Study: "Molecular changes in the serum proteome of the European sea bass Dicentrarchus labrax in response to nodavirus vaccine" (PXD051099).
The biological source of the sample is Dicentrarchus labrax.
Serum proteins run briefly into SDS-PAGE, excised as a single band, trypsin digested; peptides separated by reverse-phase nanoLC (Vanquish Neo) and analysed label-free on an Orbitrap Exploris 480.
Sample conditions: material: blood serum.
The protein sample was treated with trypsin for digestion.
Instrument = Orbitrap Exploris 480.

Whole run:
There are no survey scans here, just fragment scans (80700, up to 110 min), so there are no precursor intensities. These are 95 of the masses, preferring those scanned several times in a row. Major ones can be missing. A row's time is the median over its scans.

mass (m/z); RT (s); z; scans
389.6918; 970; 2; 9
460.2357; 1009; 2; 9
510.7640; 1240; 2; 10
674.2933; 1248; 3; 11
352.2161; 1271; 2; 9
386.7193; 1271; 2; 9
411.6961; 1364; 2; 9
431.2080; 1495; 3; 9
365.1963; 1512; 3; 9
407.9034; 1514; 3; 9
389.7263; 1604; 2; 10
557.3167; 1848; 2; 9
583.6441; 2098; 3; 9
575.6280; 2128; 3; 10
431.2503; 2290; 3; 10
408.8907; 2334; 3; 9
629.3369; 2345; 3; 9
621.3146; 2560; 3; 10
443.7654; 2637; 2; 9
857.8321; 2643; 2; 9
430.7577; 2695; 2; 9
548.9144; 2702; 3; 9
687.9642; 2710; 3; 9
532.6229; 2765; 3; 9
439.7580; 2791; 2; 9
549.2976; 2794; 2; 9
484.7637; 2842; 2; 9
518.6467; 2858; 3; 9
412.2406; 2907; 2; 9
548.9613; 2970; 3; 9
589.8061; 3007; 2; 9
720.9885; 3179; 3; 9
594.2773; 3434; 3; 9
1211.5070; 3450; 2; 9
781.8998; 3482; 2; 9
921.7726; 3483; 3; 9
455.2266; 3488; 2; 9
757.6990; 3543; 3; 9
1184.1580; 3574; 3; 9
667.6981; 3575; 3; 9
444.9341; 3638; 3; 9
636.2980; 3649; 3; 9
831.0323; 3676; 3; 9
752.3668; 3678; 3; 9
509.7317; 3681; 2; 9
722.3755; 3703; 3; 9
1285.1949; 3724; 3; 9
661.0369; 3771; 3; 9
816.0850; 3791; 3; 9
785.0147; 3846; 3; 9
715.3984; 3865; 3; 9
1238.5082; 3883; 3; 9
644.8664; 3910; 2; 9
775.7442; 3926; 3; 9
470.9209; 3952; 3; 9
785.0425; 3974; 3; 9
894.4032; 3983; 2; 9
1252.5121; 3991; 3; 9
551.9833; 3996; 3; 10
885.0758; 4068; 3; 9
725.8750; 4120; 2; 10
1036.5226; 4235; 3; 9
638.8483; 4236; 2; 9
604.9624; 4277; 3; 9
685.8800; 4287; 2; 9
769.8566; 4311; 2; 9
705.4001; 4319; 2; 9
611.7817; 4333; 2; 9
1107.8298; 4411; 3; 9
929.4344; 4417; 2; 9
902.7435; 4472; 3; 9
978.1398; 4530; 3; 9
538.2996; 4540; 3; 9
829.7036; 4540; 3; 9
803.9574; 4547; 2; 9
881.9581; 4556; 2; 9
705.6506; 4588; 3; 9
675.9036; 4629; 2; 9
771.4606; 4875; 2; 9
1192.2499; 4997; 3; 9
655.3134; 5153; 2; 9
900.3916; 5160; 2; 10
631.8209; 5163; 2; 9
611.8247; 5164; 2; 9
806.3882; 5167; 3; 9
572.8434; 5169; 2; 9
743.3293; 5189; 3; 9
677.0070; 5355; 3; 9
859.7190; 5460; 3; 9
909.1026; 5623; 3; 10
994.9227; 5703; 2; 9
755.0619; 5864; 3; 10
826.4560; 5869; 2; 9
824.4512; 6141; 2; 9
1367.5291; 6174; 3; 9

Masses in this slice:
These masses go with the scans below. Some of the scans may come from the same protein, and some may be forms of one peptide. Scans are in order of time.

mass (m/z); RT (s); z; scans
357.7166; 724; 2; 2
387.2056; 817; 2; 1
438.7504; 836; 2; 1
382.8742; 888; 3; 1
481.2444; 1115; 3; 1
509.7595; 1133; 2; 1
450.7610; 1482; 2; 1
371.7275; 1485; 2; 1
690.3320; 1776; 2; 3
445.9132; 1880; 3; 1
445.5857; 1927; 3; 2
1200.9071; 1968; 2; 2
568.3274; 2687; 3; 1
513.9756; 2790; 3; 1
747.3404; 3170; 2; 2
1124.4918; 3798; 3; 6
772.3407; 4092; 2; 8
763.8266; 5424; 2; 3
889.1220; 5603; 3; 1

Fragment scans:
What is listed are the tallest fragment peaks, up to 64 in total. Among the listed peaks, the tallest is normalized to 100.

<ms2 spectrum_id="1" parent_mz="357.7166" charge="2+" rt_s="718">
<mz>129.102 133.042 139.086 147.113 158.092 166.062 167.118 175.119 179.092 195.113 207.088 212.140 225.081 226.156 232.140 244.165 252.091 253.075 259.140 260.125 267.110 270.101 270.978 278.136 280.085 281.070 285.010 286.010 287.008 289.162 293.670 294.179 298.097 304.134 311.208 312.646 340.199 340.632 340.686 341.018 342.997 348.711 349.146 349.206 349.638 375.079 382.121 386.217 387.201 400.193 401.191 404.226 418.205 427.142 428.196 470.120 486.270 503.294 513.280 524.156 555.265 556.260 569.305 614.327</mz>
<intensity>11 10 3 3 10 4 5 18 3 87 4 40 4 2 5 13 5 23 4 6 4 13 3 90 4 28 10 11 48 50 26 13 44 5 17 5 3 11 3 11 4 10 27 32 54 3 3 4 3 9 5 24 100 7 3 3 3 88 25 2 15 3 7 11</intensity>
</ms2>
Match: KPGVTGR
Certainty: tentative, 40%
Other contenders: another sequence or form [tentative, 60%]
Fragment ions:
- y1, 175.119
- y2, 232.140
- y6++, 293.670
- b2, 226.156
- y1-NH3, 158.092
- y6-NH3, 569.305
- parent-H2O++, 348.711
- parent-NH3++, 349.206

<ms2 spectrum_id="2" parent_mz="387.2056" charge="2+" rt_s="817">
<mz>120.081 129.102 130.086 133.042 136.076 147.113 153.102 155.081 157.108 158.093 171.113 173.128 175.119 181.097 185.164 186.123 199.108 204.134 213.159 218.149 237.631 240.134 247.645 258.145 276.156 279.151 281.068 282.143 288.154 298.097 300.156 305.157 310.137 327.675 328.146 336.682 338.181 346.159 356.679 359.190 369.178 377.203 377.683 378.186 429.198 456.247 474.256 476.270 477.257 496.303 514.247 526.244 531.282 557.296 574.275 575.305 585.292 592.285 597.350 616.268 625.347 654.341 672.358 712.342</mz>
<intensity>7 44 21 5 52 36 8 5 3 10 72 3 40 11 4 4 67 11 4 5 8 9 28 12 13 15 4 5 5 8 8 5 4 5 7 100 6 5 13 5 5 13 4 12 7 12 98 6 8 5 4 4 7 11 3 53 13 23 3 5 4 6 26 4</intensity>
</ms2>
Match: TPTPTEK
Certainty: firm, 99%
Other contenders: nothing close
Fragment ions:
- y1, 147.113
- y2, 276.156
- y3, 377.203
- y4, 474.256
- y4++, 237.631
- y5, 575.305
- y5++, 288.154
- y6, 672.358
- y6++, 336.682
- b2, 199.108
- b3, 300.156
- y1-H2O, 129.102
- y1-NH3, 130.086
- y2-H2O, 258.145
- y3-H2O, 359.190
- y4-H2O, 456.247
- y5-H2O, 557.296
- y5-H2O++, 279.151
- y6-H2O, 654.341
- y6-H2O++, 327.675
- b2-H2O, 181.097
- b3-H2O, 282.143
- a2, 171.113
- TPTE internal, 429.198

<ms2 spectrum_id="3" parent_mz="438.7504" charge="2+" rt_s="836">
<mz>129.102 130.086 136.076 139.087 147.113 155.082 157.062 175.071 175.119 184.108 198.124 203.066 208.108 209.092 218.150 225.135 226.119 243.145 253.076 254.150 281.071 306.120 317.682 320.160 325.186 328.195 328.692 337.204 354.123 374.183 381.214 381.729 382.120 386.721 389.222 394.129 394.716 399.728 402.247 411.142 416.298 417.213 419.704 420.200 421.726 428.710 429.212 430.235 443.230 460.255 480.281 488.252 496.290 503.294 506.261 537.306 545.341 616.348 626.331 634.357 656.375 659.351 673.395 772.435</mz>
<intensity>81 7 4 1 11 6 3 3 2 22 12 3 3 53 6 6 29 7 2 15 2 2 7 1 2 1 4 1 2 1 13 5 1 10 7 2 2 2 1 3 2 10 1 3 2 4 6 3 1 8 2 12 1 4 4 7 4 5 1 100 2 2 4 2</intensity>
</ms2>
Match: NKPGVYAK
Certainty: firm, 99%
Other contenders: nothing close
Fragment ions:
- y1, 147.113
- y2, 218.150
- y3, 381.214
- y4, 480.281
- y5, 537.306
- y6, 634.357
- y6++, 317.682
- y7++, 381.729
- b2, 243.145
- b5, 496.290
- b6, 659.351
- y1-H2O, 129.102
- y1-NH3, 130.086
- b2-H2O, 225.135
- b2-NH3, 226.119
- parent-NH3++, 430.235
- PGV internal, 254.150
- GVY internal, 320.160
- PGVY internal, 417.213
- PGVYA internal, 488.252
- Y immonium, 136.076

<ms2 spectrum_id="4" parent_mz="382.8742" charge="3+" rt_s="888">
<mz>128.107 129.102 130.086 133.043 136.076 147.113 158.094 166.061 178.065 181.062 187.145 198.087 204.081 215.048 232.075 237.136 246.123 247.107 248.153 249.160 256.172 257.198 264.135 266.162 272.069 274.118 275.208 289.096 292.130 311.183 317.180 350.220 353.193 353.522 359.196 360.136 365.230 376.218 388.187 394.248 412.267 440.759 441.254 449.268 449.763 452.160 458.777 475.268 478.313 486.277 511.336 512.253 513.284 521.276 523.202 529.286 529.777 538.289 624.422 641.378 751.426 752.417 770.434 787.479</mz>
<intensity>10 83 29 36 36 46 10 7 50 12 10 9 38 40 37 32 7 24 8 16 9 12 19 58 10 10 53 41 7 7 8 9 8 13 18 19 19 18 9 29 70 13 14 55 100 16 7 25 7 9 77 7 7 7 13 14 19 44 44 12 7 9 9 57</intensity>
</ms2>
Match: AC(+57.02)QYIVHKK
Certainty: firm, 99%
Other contenders: nothing close
Fragment ions:
- y1, 147.113
- y2, 275.208
- y3, 412.267
- y4, 511.336
- y4++, 256.172
- y5, 624.422
- y6, 787.479
- y6++, 394.248
- y8++, 538.289
- y8+++, 359.196
- b2, 232.075
- b3, 360.136
- b4, 523.202
- y1-H2O, 129.102
- y1-NH3, 130.086
- y2-H2O, 257.198
- y7-NH3++, 449.763
- y8-NH3++, 529.777
- a2, 204.081
- VH internal, 237.136
- QY-CO internal, 264.135
- HK internal, 266.162
- C(+57.02)Q internal, 289.096
- QY internal, 292.130
- IVH internal, 350.220
- VHK internal, 365.230
- C(+57.02)QY internal, 452.160
- IVHK internal, 478.313
- YIVH internal, 513.284
- C(cam) immonium, 133.043
- Y immonium, 136.076

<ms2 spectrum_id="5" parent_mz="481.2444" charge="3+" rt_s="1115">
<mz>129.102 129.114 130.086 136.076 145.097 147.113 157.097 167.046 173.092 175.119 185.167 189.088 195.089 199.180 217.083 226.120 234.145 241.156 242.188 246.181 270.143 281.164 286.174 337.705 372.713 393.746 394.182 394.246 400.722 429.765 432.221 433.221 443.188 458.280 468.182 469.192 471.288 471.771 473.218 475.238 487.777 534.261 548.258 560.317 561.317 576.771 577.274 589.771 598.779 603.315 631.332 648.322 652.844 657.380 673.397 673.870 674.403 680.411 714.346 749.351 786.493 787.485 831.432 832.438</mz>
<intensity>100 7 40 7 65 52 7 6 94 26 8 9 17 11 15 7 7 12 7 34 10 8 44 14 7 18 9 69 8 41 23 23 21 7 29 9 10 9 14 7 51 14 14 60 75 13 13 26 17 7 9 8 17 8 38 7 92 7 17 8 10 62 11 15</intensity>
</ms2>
Match: HGGTDTRC(+57.02)PLTVK
Certainty: firm, 99%
Other contenders: nothing close
Fragment ions:
- y1, 147.113
- y2, 246.181
- y8++, 487.777
- y12++, 652.844
- b2, 195.089
- b5, 468.182
- b8++, 443.188
- b10++, 548.258
- b11++, 598.779
- b12++, 648.322
- y1-H2O, 129.102
- y1-NH3, 130.086
- b11-H2O++, 589.771
- parent-H2O+++, 475.238
- R immonium, 129.114

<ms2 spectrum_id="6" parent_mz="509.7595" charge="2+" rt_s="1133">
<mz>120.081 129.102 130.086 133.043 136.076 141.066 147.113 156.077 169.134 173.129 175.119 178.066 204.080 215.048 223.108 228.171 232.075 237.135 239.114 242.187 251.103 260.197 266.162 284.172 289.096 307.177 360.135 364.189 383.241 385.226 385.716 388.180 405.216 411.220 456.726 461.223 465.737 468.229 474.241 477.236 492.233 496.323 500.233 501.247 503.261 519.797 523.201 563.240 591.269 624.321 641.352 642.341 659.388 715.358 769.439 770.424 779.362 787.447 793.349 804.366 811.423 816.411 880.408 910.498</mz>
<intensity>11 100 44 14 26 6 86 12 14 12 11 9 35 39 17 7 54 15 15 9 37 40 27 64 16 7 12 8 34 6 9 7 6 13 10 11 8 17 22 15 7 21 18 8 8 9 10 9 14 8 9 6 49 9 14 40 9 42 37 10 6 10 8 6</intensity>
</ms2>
Against scan 4, the neutral mass is about 128.10 Da lighter. The peaks in common include that scan's b2, b3, b4 and y1. Shifted by that mass, divided by the ion's charge: that scan's y3 to 284.172 (y2 here), y4 to 383.241 (y3 here), y5 to 496.323 (y4 here), y6 to 659.388 (y5 here), y8++ to 474.241 (y7++ here).
Match: AC(+57.02)QYIVHK
Certainty: firm, 99%
Other contenders: nothing close
Fragment ions:
- y1, 147.113
- y2, 284.172
- y3, 383.241
- y4, 496.323
- y5, 659.388
- y6, 787.447
- y7++, 474.241
- b2, 232.075
- b3, 360.135
- b4, 523.201
- y1-H2O, 129.102
- y1-NH3, 130.086
- y2-H2O, 266.162
- y6-NH3, 770.424
- y6-NH3++, 385.716
- a2, 204.080
- parent-NH3++, 501.247
- VH internal, 237.135
- C(+57.02)Q internal, 289.096
- QYI internal, 405.216
- C(cam) immonium, 133.043
- Y immonium, 136.076

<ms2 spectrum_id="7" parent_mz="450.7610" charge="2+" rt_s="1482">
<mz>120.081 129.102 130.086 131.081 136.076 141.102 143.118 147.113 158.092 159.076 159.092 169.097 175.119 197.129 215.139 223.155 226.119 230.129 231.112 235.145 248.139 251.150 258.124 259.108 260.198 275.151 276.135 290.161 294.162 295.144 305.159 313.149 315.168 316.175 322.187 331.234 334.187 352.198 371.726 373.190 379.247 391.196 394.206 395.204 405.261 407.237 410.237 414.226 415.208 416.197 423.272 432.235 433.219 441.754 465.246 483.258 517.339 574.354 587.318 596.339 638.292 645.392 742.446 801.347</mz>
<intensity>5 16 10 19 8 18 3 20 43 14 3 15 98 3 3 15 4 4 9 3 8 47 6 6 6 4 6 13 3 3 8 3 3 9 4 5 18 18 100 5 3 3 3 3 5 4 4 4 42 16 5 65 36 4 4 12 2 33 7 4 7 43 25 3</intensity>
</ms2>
Match: GTPAGSVALK
Certainty: firm, 99%
Other contenders: nothing close
Fragment ions:
- y1, 147.113
- y2, 260.198
- y3, 331.234
- y5, 517.339
- y6, 574.354
- y7, 645.392
- y8, 742.446
- y8++, 371.726
- b2, 159.076
- y1-H2O, 129.102
- y1-NH3, 130.086
- a2, 131.081
- parent-H2O++, 441.754
- PAG internal, 226.119
- PAGS internal, 313.149
- AGSV internal, 315.168
- PAGSVA internal, 483.258
Another precursor seems to contribute: VYGADYGR (2+), giving y1 175.119, b4 391.196, y3 395.204, y6 638.292, y7 801.347

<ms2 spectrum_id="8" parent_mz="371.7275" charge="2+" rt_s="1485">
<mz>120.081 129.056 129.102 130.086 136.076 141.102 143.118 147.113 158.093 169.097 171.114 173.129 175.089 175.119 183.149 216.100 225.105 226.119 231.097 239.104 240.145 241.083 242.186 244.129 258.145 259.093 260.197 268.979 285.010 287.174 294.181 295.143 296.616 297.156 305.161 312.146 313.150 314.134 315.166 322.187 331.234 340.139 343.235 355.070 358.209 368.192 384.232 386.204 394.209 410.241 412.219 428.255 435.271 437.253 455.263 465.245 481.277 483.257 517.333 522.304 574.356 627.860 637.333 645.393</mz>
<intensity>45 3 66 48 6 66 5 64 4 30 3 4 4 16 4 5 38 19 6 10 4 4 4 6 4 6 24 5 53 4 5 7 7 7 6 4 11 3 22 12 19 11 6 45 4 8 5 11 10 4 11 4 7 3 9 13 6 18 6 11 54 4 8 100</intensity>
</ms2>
Relative to scan 7, the neutral mass is about 158.07 Da lighter. Shared peaks include scan 7's y1, y2, y3, y5, y6 and y7.
Match: PAGSVALK
Certainty: firm, 99%
Other contenders: nothing close
Fragment ions:
- y1, 147.113
- y2, 260.197
- y3, 331.234
- y5, 517.333
- y6, 574.356
- y7, 645.393
- b2, 169.097
- b3, 226.119
- b4, 313.150
- b5, 412.219
- b6, 483.257
- y1-H2O, 129.102
- y1-NH3, 130.086
- y2-H2O, 242.186
- b4-H2O, 295.143
- b5-H2O, 394.209
- b6-H2O, 465.245
- a2, 141.102
- a6, 455.263
- VA-CO internal, 143.118
- VA internal, 171.114
- AGS internal, 216.100
- GSV internal, 244.129
- SVA internal, 258.145
- AGSV internal, 315.166

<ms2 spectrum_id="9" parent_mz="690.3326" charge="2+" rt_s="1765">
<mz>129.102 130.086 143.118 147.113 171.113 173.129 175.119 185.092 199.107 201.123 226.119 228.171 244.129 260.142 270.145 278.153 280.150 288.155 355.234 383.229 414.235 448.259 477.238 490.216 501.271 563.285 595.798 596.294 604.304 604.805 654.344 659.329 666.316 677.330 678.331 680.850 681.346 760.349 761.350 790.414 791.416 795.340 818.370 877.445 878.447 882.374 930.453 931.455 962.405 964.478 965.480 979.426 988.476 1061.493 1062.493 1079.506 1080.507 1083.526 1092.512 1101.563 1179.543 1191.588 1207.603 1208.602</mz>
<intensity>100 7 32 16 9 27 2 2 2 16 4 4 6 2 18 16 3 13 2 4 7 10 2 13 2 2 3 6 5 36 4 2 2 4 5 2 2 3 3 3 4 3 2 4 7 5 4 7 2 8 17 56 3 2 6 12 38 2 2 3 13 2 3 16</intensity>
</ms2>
Match: TVSLPSSC(+57.02)AGSGTR
Certainty: firm, 99%
Other contenders: nothing close
Fragment ions:
- y1, 175.119
- y5, 477.238
- y8, 795.340
- y9, 882.374
- y10, 979.426
- y10++, 490.216
- y11, 1092.512
- y12, 1179.543
- b2, 201.123
- b3, 288.155
- y10-NH3, 962.405
- b3-H2O, 270.145
- b4-H2O, 383.229
- b7-H2O, 654.344
- a2, 173.129

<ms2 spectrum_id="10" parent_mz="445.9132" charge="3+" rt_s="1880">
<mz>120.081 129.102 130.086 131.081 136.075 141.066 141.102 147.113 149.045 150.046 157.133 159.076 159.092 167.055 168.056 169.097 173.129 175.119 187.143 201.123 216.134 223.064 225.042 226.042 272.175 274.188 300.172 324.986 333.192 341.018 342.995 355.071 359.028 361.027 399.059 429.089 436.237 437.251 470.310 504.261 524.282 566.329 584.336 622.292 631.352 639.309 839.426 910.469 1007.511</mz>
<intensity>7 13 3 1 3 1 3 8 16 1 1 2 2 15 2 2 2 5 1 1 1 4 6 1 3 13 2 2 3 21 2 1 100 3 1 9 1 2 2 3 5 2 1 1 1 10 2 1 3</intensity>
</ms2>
Match: LSKPASLN(+0.98)SYVR
Certainty: firm, 99%
Other contenders: nothing close
Fragment ions:
- y1, 175.119
- y2, 274.188
- y3, 437.251
- y4, 524.282
- y5, 639.309
- y7, 839.426
- y8, 910.469
- y9, 1007.511
- y9++, 504.261
- b2, 201.123
- b6, 584.336
- b6-H2O, 566.329
- a2, 173.129
- Y immonium, 136.075

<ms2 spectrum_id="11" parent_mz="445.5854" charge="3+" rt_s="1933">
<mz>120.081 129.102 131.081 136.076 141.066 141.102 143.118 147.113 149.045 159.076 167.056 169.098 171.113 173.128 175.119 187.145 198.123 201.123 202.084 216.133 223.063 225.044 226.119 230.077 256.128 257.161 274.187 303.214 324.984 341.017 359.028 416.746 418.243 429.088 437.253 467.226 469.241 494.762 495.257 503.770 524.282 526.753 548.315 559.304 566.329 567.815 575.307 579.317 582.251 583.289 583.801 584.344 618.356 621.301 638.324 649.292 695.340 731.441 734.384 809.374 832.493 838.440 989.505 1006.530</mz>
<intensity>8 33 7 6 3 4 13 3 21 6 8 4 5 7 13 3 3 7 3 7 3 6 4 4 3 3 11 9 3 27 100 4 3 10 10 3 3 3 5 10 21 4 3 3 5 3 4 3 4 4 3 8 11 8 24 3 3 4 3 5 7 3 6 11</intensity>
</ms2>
Relative to scan 10, the neutral mass is about 0.98 Da lighter. Recurring here: scan 10's b2, b6, y1, y2, y3 and y4. Moved by the same mass, divided by the ion's charge: scan 10's y5 to 638.324, y7 to 838.440, y9 to 1006.530, y9++ to 503.770.
Match: LSKPASLNSYVR
Certainty: firm, 99%
Other contenders: nothing close
Fragment ions:
- y1, 175.119
- y2, 274.187
- y3, 437.253
- y4, 524.282
- y5, 638.324
- y7, 838.440
- y9, 1006.530
- y9++, 503.770
- y10++, 567.815
- b2, 201.123
- b6, 584.344
- y2-NH3, 257.161
- y5-NH3, 621.301
- y6-NH3, 734.384
- y9-NH3, 989.505
- y9-H2O++, 494.762
- y9-NH3++, 495.257
- y10-NH3++, 559.304
- b6-H2O, 566.329
- a2, 173.128
- PAS internal, 256.128
- Y immonium, 136.076
Another precursor seems to contribute: GTNDLTLTVDKR (3+), giving b2 159.076, y2 303.214, y3 418.243, y5 618.356, y6 731.441, y7 832.493

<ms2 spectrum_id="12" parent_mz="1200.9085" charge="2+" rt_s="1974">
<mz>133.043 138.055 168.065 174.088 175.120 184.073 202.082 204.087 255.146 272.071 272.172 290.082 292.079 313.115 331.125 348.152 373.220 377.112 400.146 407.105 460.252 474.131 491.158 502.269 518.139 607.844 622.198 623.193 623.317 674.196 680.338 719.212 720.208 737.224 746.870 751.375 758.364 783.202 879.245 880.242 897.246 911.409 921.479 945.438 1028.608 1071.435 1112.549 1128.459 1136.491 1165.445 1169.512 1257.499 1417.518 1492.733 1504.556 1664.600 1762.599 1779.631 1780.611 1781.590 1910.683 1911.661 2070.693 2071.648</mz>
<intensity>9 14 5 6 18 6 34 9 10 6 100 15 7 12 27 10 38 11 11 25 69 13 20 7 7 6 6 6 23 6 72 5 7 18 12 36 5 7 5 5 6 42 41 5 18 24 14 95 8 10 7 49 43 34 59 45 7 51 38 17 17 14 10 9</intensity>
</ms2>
Match: NSEC(+57.02)MDC(+57.02)SC(+57.02)EGC(+57.02)C(+57.02)AGYSTPR
Certainty: firm, 99%
Other contenders: nothing close
Fragment ions:
- y1, 175.120
- y2, 272.172
- y3, 373.220
- y4, 460.252
- y5, 623.317
- y6, 680.338
- y7, 751.375
- y8, 911.409
- y9, 1071.435
- y10, 1128.459
- y11, 1257.499
- y12, 1417.518
- y13, 1504.556
- y14, 1664.600
- y15, 1779.631
- y16, 1910.683
- y17, 2070.693
- b2, 202.082
- b3, 331.125
- b4, 491.158
- b5, 622.198
- b6, 737.224
- b7, 897.246
- y2-NH3, 255.146
- y15-NH3, 1762.599
- b2-H2O, 184.073
- b3-H2O, 313.115
- b4-NH3, 474.131
- b6-H2O, 719.212
- b7-H2O, 879.245
- a2, 174.088
- EC(+57.02)-H2O internal, 272.071
- EC(+57.02) internal, 290.082
- C(+57.02)M internal, 292.079
- SEC(+57.02) internal, 377.112
- C(+57.02)MD internal, 407.105
- C(cam) immonium, 133.043
- b7-H2O iso1, 880.242

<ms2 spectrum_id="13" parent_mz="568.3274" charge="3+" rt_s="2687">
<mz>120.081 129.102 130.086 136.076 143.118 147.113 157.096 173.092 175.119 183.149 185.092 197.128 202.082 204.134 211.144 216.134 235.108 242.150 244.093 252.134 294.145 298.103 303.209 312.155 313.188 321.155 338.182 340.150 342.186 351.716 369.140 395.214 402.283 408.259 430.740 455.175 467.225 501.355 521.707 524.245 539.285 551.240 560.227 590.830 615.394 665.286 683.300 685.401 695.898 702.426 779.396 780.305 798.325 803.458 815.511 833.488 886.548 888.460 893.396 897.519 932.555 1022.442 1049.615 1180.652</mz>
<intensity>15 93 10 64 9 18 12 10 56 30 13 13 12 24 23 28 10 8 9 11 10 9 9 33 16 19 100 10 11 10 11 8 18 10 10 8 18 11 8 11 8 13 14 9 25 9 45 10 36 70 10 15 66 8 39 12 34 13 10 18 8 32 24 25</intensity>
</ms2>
Match: PSKPIMYALSNVVKR
Certainty: good, 90%
Other contenders: nothing close
Fragment ions:
- y1, 175.119
- y3, 402.283
- y4, 501.355
- y5, 615.394
- y6, 702.426
- y6++, 351.716
- y7, 815.511
- y7++, 408.259
- y8, 886.548
- y9, 1049.615
- y10, 1180.652
- y10++, 590.830
- y12++, 695.898
- y14++, 803.458
- b2, 185.092
- b3, 313.188
- b3++, 157.096
- b8, 888.460
- y6-NH3, 685.401
- PIM internal, 342.186
- Y immonium, 136.076

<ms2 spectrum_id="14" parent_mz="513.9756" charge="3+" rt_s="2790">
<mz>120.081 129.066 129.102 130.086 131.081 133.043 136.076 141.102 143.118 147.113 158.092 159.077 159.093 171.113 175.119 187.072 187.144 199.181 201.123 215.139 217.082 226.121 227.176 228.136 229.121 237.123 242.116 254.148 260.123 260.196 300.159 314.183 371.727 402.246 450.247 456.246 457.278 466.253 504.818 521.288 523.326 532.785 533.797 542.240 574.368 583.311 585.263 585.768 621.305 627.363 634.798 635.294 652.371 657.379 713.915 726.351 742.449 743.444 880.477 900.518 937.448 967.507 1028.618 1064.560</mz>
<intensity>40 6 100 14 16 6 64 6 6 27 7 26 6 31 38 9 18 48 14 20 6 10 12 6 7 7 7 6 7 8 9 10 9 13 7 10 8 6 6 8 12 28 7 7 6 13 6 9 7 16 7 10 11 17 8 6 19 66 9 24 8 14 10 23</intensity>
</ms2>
Compared with scan 7, the neutral mass is about 639.40 Da heavier. The peaks in common include that scan's y1, y2, y8 and y8++.
Match: ILDAVKGTPAGSVALK
Certainty: good, 90%
Other contenders: nothing close
Fragment ions:
- y1, 147.113
- y2, 260.196
- y8, 742.449
- y8++, 371.727
- y10, 900.518
- y11, 1028.618
- y14++, 657.379
- y15++, 713.915
- b2, 227.176
- y1-H2O, 129.102
- y1-NH3, 130.086
- a2, 199.181

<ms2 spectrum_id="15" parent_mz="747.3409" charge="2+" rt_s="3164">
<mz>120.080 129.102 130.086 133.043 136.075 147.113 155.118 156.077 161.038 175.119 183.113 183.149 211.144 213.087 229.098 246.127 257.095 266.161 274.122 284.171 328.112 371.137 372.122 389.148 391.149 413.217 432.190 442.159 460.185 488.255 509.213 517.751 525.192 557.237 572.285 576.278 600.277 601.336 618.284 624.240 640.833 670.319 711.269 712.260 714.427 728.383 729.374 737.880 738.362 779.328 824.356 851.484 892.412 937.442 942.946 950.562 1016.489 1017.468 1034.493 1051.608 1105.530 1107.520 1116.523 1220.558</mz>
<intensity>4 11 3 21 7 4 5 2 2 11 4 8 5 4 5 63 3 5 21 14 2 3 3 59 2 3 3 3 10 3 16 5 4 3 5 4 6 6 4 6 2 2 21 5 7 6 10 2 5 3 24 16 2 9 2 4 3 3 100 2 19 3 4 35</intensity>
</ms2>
Match: C(+57.02)LDAPILSDSSC(+57.02)R
Certainty: firm, 99%
Other contenders: nothing close
Fragment ions:
- y1, 175.119
- y4, 509.213
- y5, 624.240
- y6, 711.269
- y7, 824.356
- y8, 937.442
- y9, 1034.493
- y9++, 517.751
- y10, 1105.530
- y11, 1220.558
- b2, 274.122
- b3, 389.148
- b4, 460.185
- b5, 557.237
- b6, 670.319
- y9-H2O, 1016.489
- y9-NH3, 1017.468
- b3-H2O, 371.137
- a1, 133.043
- a2, 246.127
- a4, 432.190
- PI-CO internal, 183.149
- PI internal, 211.144

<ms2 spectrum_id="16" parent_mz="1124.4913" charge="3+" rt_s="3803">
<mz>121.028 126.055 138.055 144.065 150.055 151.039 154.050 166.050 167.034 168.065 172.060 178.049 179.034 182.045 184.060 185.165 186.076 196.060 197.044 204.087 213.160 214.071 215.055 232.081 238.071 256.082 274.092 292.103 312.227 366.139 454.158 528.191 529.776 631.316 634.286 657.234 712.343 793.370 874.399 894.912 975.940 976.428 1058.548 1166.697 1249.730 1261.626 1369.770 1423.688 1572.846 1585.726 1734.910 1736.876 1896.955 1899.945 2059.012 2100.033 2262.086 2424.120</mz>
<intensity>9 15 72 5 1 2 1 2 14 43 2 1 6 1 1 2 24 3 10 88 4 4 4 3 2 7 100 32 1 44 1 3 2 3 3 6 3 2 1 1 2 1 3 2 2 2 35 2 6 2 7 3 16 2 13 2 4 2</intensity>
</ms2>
Match: no peptide assigned

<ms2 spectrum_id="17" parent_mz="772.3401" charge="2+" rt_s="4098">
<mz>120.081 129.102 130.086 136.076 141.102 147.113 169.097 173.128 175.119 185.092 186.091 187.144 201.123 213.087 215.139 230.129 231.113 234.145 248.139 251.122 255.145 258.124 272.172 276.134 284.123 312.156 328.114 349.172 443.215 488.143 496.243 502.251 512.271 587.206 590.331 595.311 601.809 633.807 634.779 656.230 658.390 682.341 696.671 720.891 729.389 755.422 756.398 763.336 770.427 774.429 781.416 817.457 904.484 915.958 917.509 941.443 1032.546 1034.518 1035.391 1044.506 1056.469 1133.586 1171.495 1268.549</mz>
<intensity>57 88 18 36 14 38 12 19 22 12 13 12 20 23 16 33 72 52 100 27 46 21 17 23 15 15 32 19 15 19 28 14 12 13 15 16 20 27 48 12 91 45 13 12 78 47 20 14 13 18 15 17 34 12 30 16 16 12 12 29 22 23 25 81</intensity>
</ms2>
Match: QFPDDC(+57.02)VSVFDSK
Certainty: firm, 99%
Other contenders: nothing close
Fragment ions:
- y1, 147.113
- y2, 234.145
- y3, 349.172
- y4, 496.243
- y5, 595.311
- y6, 682.341
- y7, 781.416
- y8, 941.443
- y9, 1056.469
- y10, 1171.495
- y11, 1268.549
- y11++, 634.779
- b2, 276.134
- y1-H2O, 129.102
- y1-NH3, 130.086
- b2-H2O, 258.124
- a2, 248.139
- parent-H2O++, 763.336
- PDD internal, 328.114
- PDDC(+57.02) internal, 488.143
- F immonium, 120.081

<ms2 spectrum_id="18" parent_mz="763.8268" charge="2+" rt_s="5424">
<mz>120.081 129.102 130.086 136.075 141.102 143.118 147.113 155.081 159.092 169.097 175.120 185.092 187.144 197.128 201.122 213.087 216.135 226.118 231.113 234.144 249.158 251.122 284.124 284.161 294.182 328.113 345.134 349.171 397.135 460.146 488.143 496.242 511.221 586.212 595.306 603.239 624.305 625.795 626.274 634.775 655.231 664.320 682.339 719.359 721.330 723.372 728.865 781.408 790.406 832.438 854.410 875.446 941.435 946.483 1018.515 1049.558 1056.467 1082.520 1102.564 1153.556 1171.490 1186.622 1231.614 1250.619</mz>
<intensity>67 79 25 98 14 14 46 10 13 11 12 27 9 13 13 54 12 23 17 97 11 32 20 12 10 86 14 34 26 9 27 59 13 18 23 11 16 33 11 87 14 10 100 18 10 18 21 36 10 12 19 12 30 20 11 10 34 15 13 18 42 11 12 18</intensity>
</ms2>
Against scan 17, the neutral mass is about 17.03 Da lighter. Recurring here: that scan's y4, y5, y6, y7, y8, y9, y10 and y11++.
Match: (-17.03)-QFPDDC(+57.02)VSVFDSK
Certainty: firm, 99%
Other contenders: nothing close
Fragment ions:
- y1, 147.113
- y2, 234.144
- y3, 349.171
- y4, 496.242
- y5, 595.306
- y6, 682.339
- y7, 781.408
- y8, 941.435
- y9, 1056.467
- y10, 1171.490
- y11++, 634.775
- b5, 586.212
- y1-H2O, 129.102
- y1-NH3, 130.086
- y2-H2O, 216.135
- a2, 231.113
- PD-CO internal, 185.092
- PD internal, 213.087
- PDD internal, 328.113
- PDDC(+57.02) internal, 488.143
- F immonium, 120.081

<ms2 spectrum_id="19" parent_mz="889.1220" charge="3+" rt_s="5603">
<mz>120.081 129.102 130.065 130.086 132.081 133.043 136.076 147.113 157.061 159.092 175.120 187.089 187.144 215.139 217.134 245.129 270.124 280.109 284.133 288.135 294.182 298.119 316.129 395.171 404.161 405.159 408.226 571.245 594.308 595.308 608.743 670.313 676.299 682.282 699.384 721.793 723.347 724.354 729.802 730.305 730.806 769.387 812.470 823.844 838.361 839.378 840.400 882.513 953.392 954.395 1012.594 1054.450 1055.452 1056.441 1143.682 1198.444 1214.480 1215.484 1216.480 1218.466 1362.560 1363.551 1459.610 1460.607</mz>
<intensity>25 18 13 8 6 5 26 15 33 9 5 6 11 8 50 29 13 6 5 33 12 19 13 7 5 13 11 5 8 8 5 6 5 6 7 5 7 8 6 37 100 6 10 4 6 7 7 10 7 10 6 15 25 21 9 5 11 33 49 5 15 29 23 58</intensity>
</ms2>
Match: HYTLALLLSPYSYTTTAVVTDAHQ
Certainty: good, 90%
Other contenders: nothing close
Fragment ions:
- y2, 284.133
- y5, 571.245
- y6, 670.313
- y7, 769.387
- b6, 699.384
- b7, 812.470
- b9, 1012.594
- Y immonium, 136.076

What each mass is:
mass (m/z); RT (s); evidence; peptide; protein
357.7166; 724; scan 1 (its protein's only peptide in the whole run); KPGVTGR (only a guess); lama4, if the peptide is right (rests on one peptide)
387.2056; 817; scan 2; TPTPTEK; ttr
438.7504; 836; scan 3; NKPGVYAK; trypsin (A0A8C4F9G2)
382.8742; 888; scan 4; AC(+57.02)QYIVHKK; Beta-microseminoprotein (A0A8C4HUF0)
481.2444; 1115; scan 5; HGGTDTRC(+57.02)PLTVK; ttr
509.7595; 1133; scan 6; AC(+57.02)QYIVHK; Beta-microseminoprotein (A0A8C4HUF0)
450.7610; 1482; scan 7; GTPAGSVALK; ttr
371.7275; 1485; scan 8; PAGSVALK; ttr
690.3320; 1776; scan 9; TVSLPSSC(+57.02)AGSGTR; trypsin (A0A8C4F9G2)
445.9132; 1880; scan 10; LSKPASLN(+0.98)SYVR; trypsin (A0A8C4F9G2)
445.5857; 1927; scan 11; LSKPASLNSYVR; trypsin (A0A8C4F9G2)
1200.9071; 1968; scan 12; NSEC(+57.02)MDC(+57.02)SC(+57.02)EGC(+57.02)C(+57.02)AGYSTPR; Beta-microseminoprotein (A0A8C4HUF0)
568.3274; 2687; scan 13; PSKPIMYALSNVVKR; -
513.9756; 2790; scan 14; ILDAVKGTPAGSVALK; ttr
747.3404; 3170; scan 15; C(+57.02)LDAPILSDSSC(+57.02)R; trypsin (A0A8C4F9G2)
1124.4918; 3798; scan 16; unknown; -
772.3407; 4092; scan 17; QFPDDC(+57.02)VSVFDSK; Beta-microseminoprotein (A0A8C4HUF0)
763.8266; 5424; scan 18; (-17.03)-QFPDDC(+57.02)VSVFDSK; Beta-microseminoprotein (A0A8C4HUF0)
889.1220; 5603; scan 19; HYTLALLLSPYSYTTTAVVTDAHQ; ttr

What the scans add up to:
- Scans 2, 5, 7, 8, 14 and 19: 6 peptides of Transthyretin (ttr, A0A8P4KCR1). These scans cover residues 20-55 and 128-151 of its 151 residues.
- Scans 3, 9, 10, 11 and 15: 4 peptides of trypsin (LOC127366573, A0A8C4F9G2). These scans cover residues 114-139, 161-173 and 225-232 of its 247 residues.
- Scans 4, 6, 12, 17 and 18: 4 peptides of Beta-microseminoprotein (A0A8C4HUF0). These scans cover residues 50-91 of its 106 residues.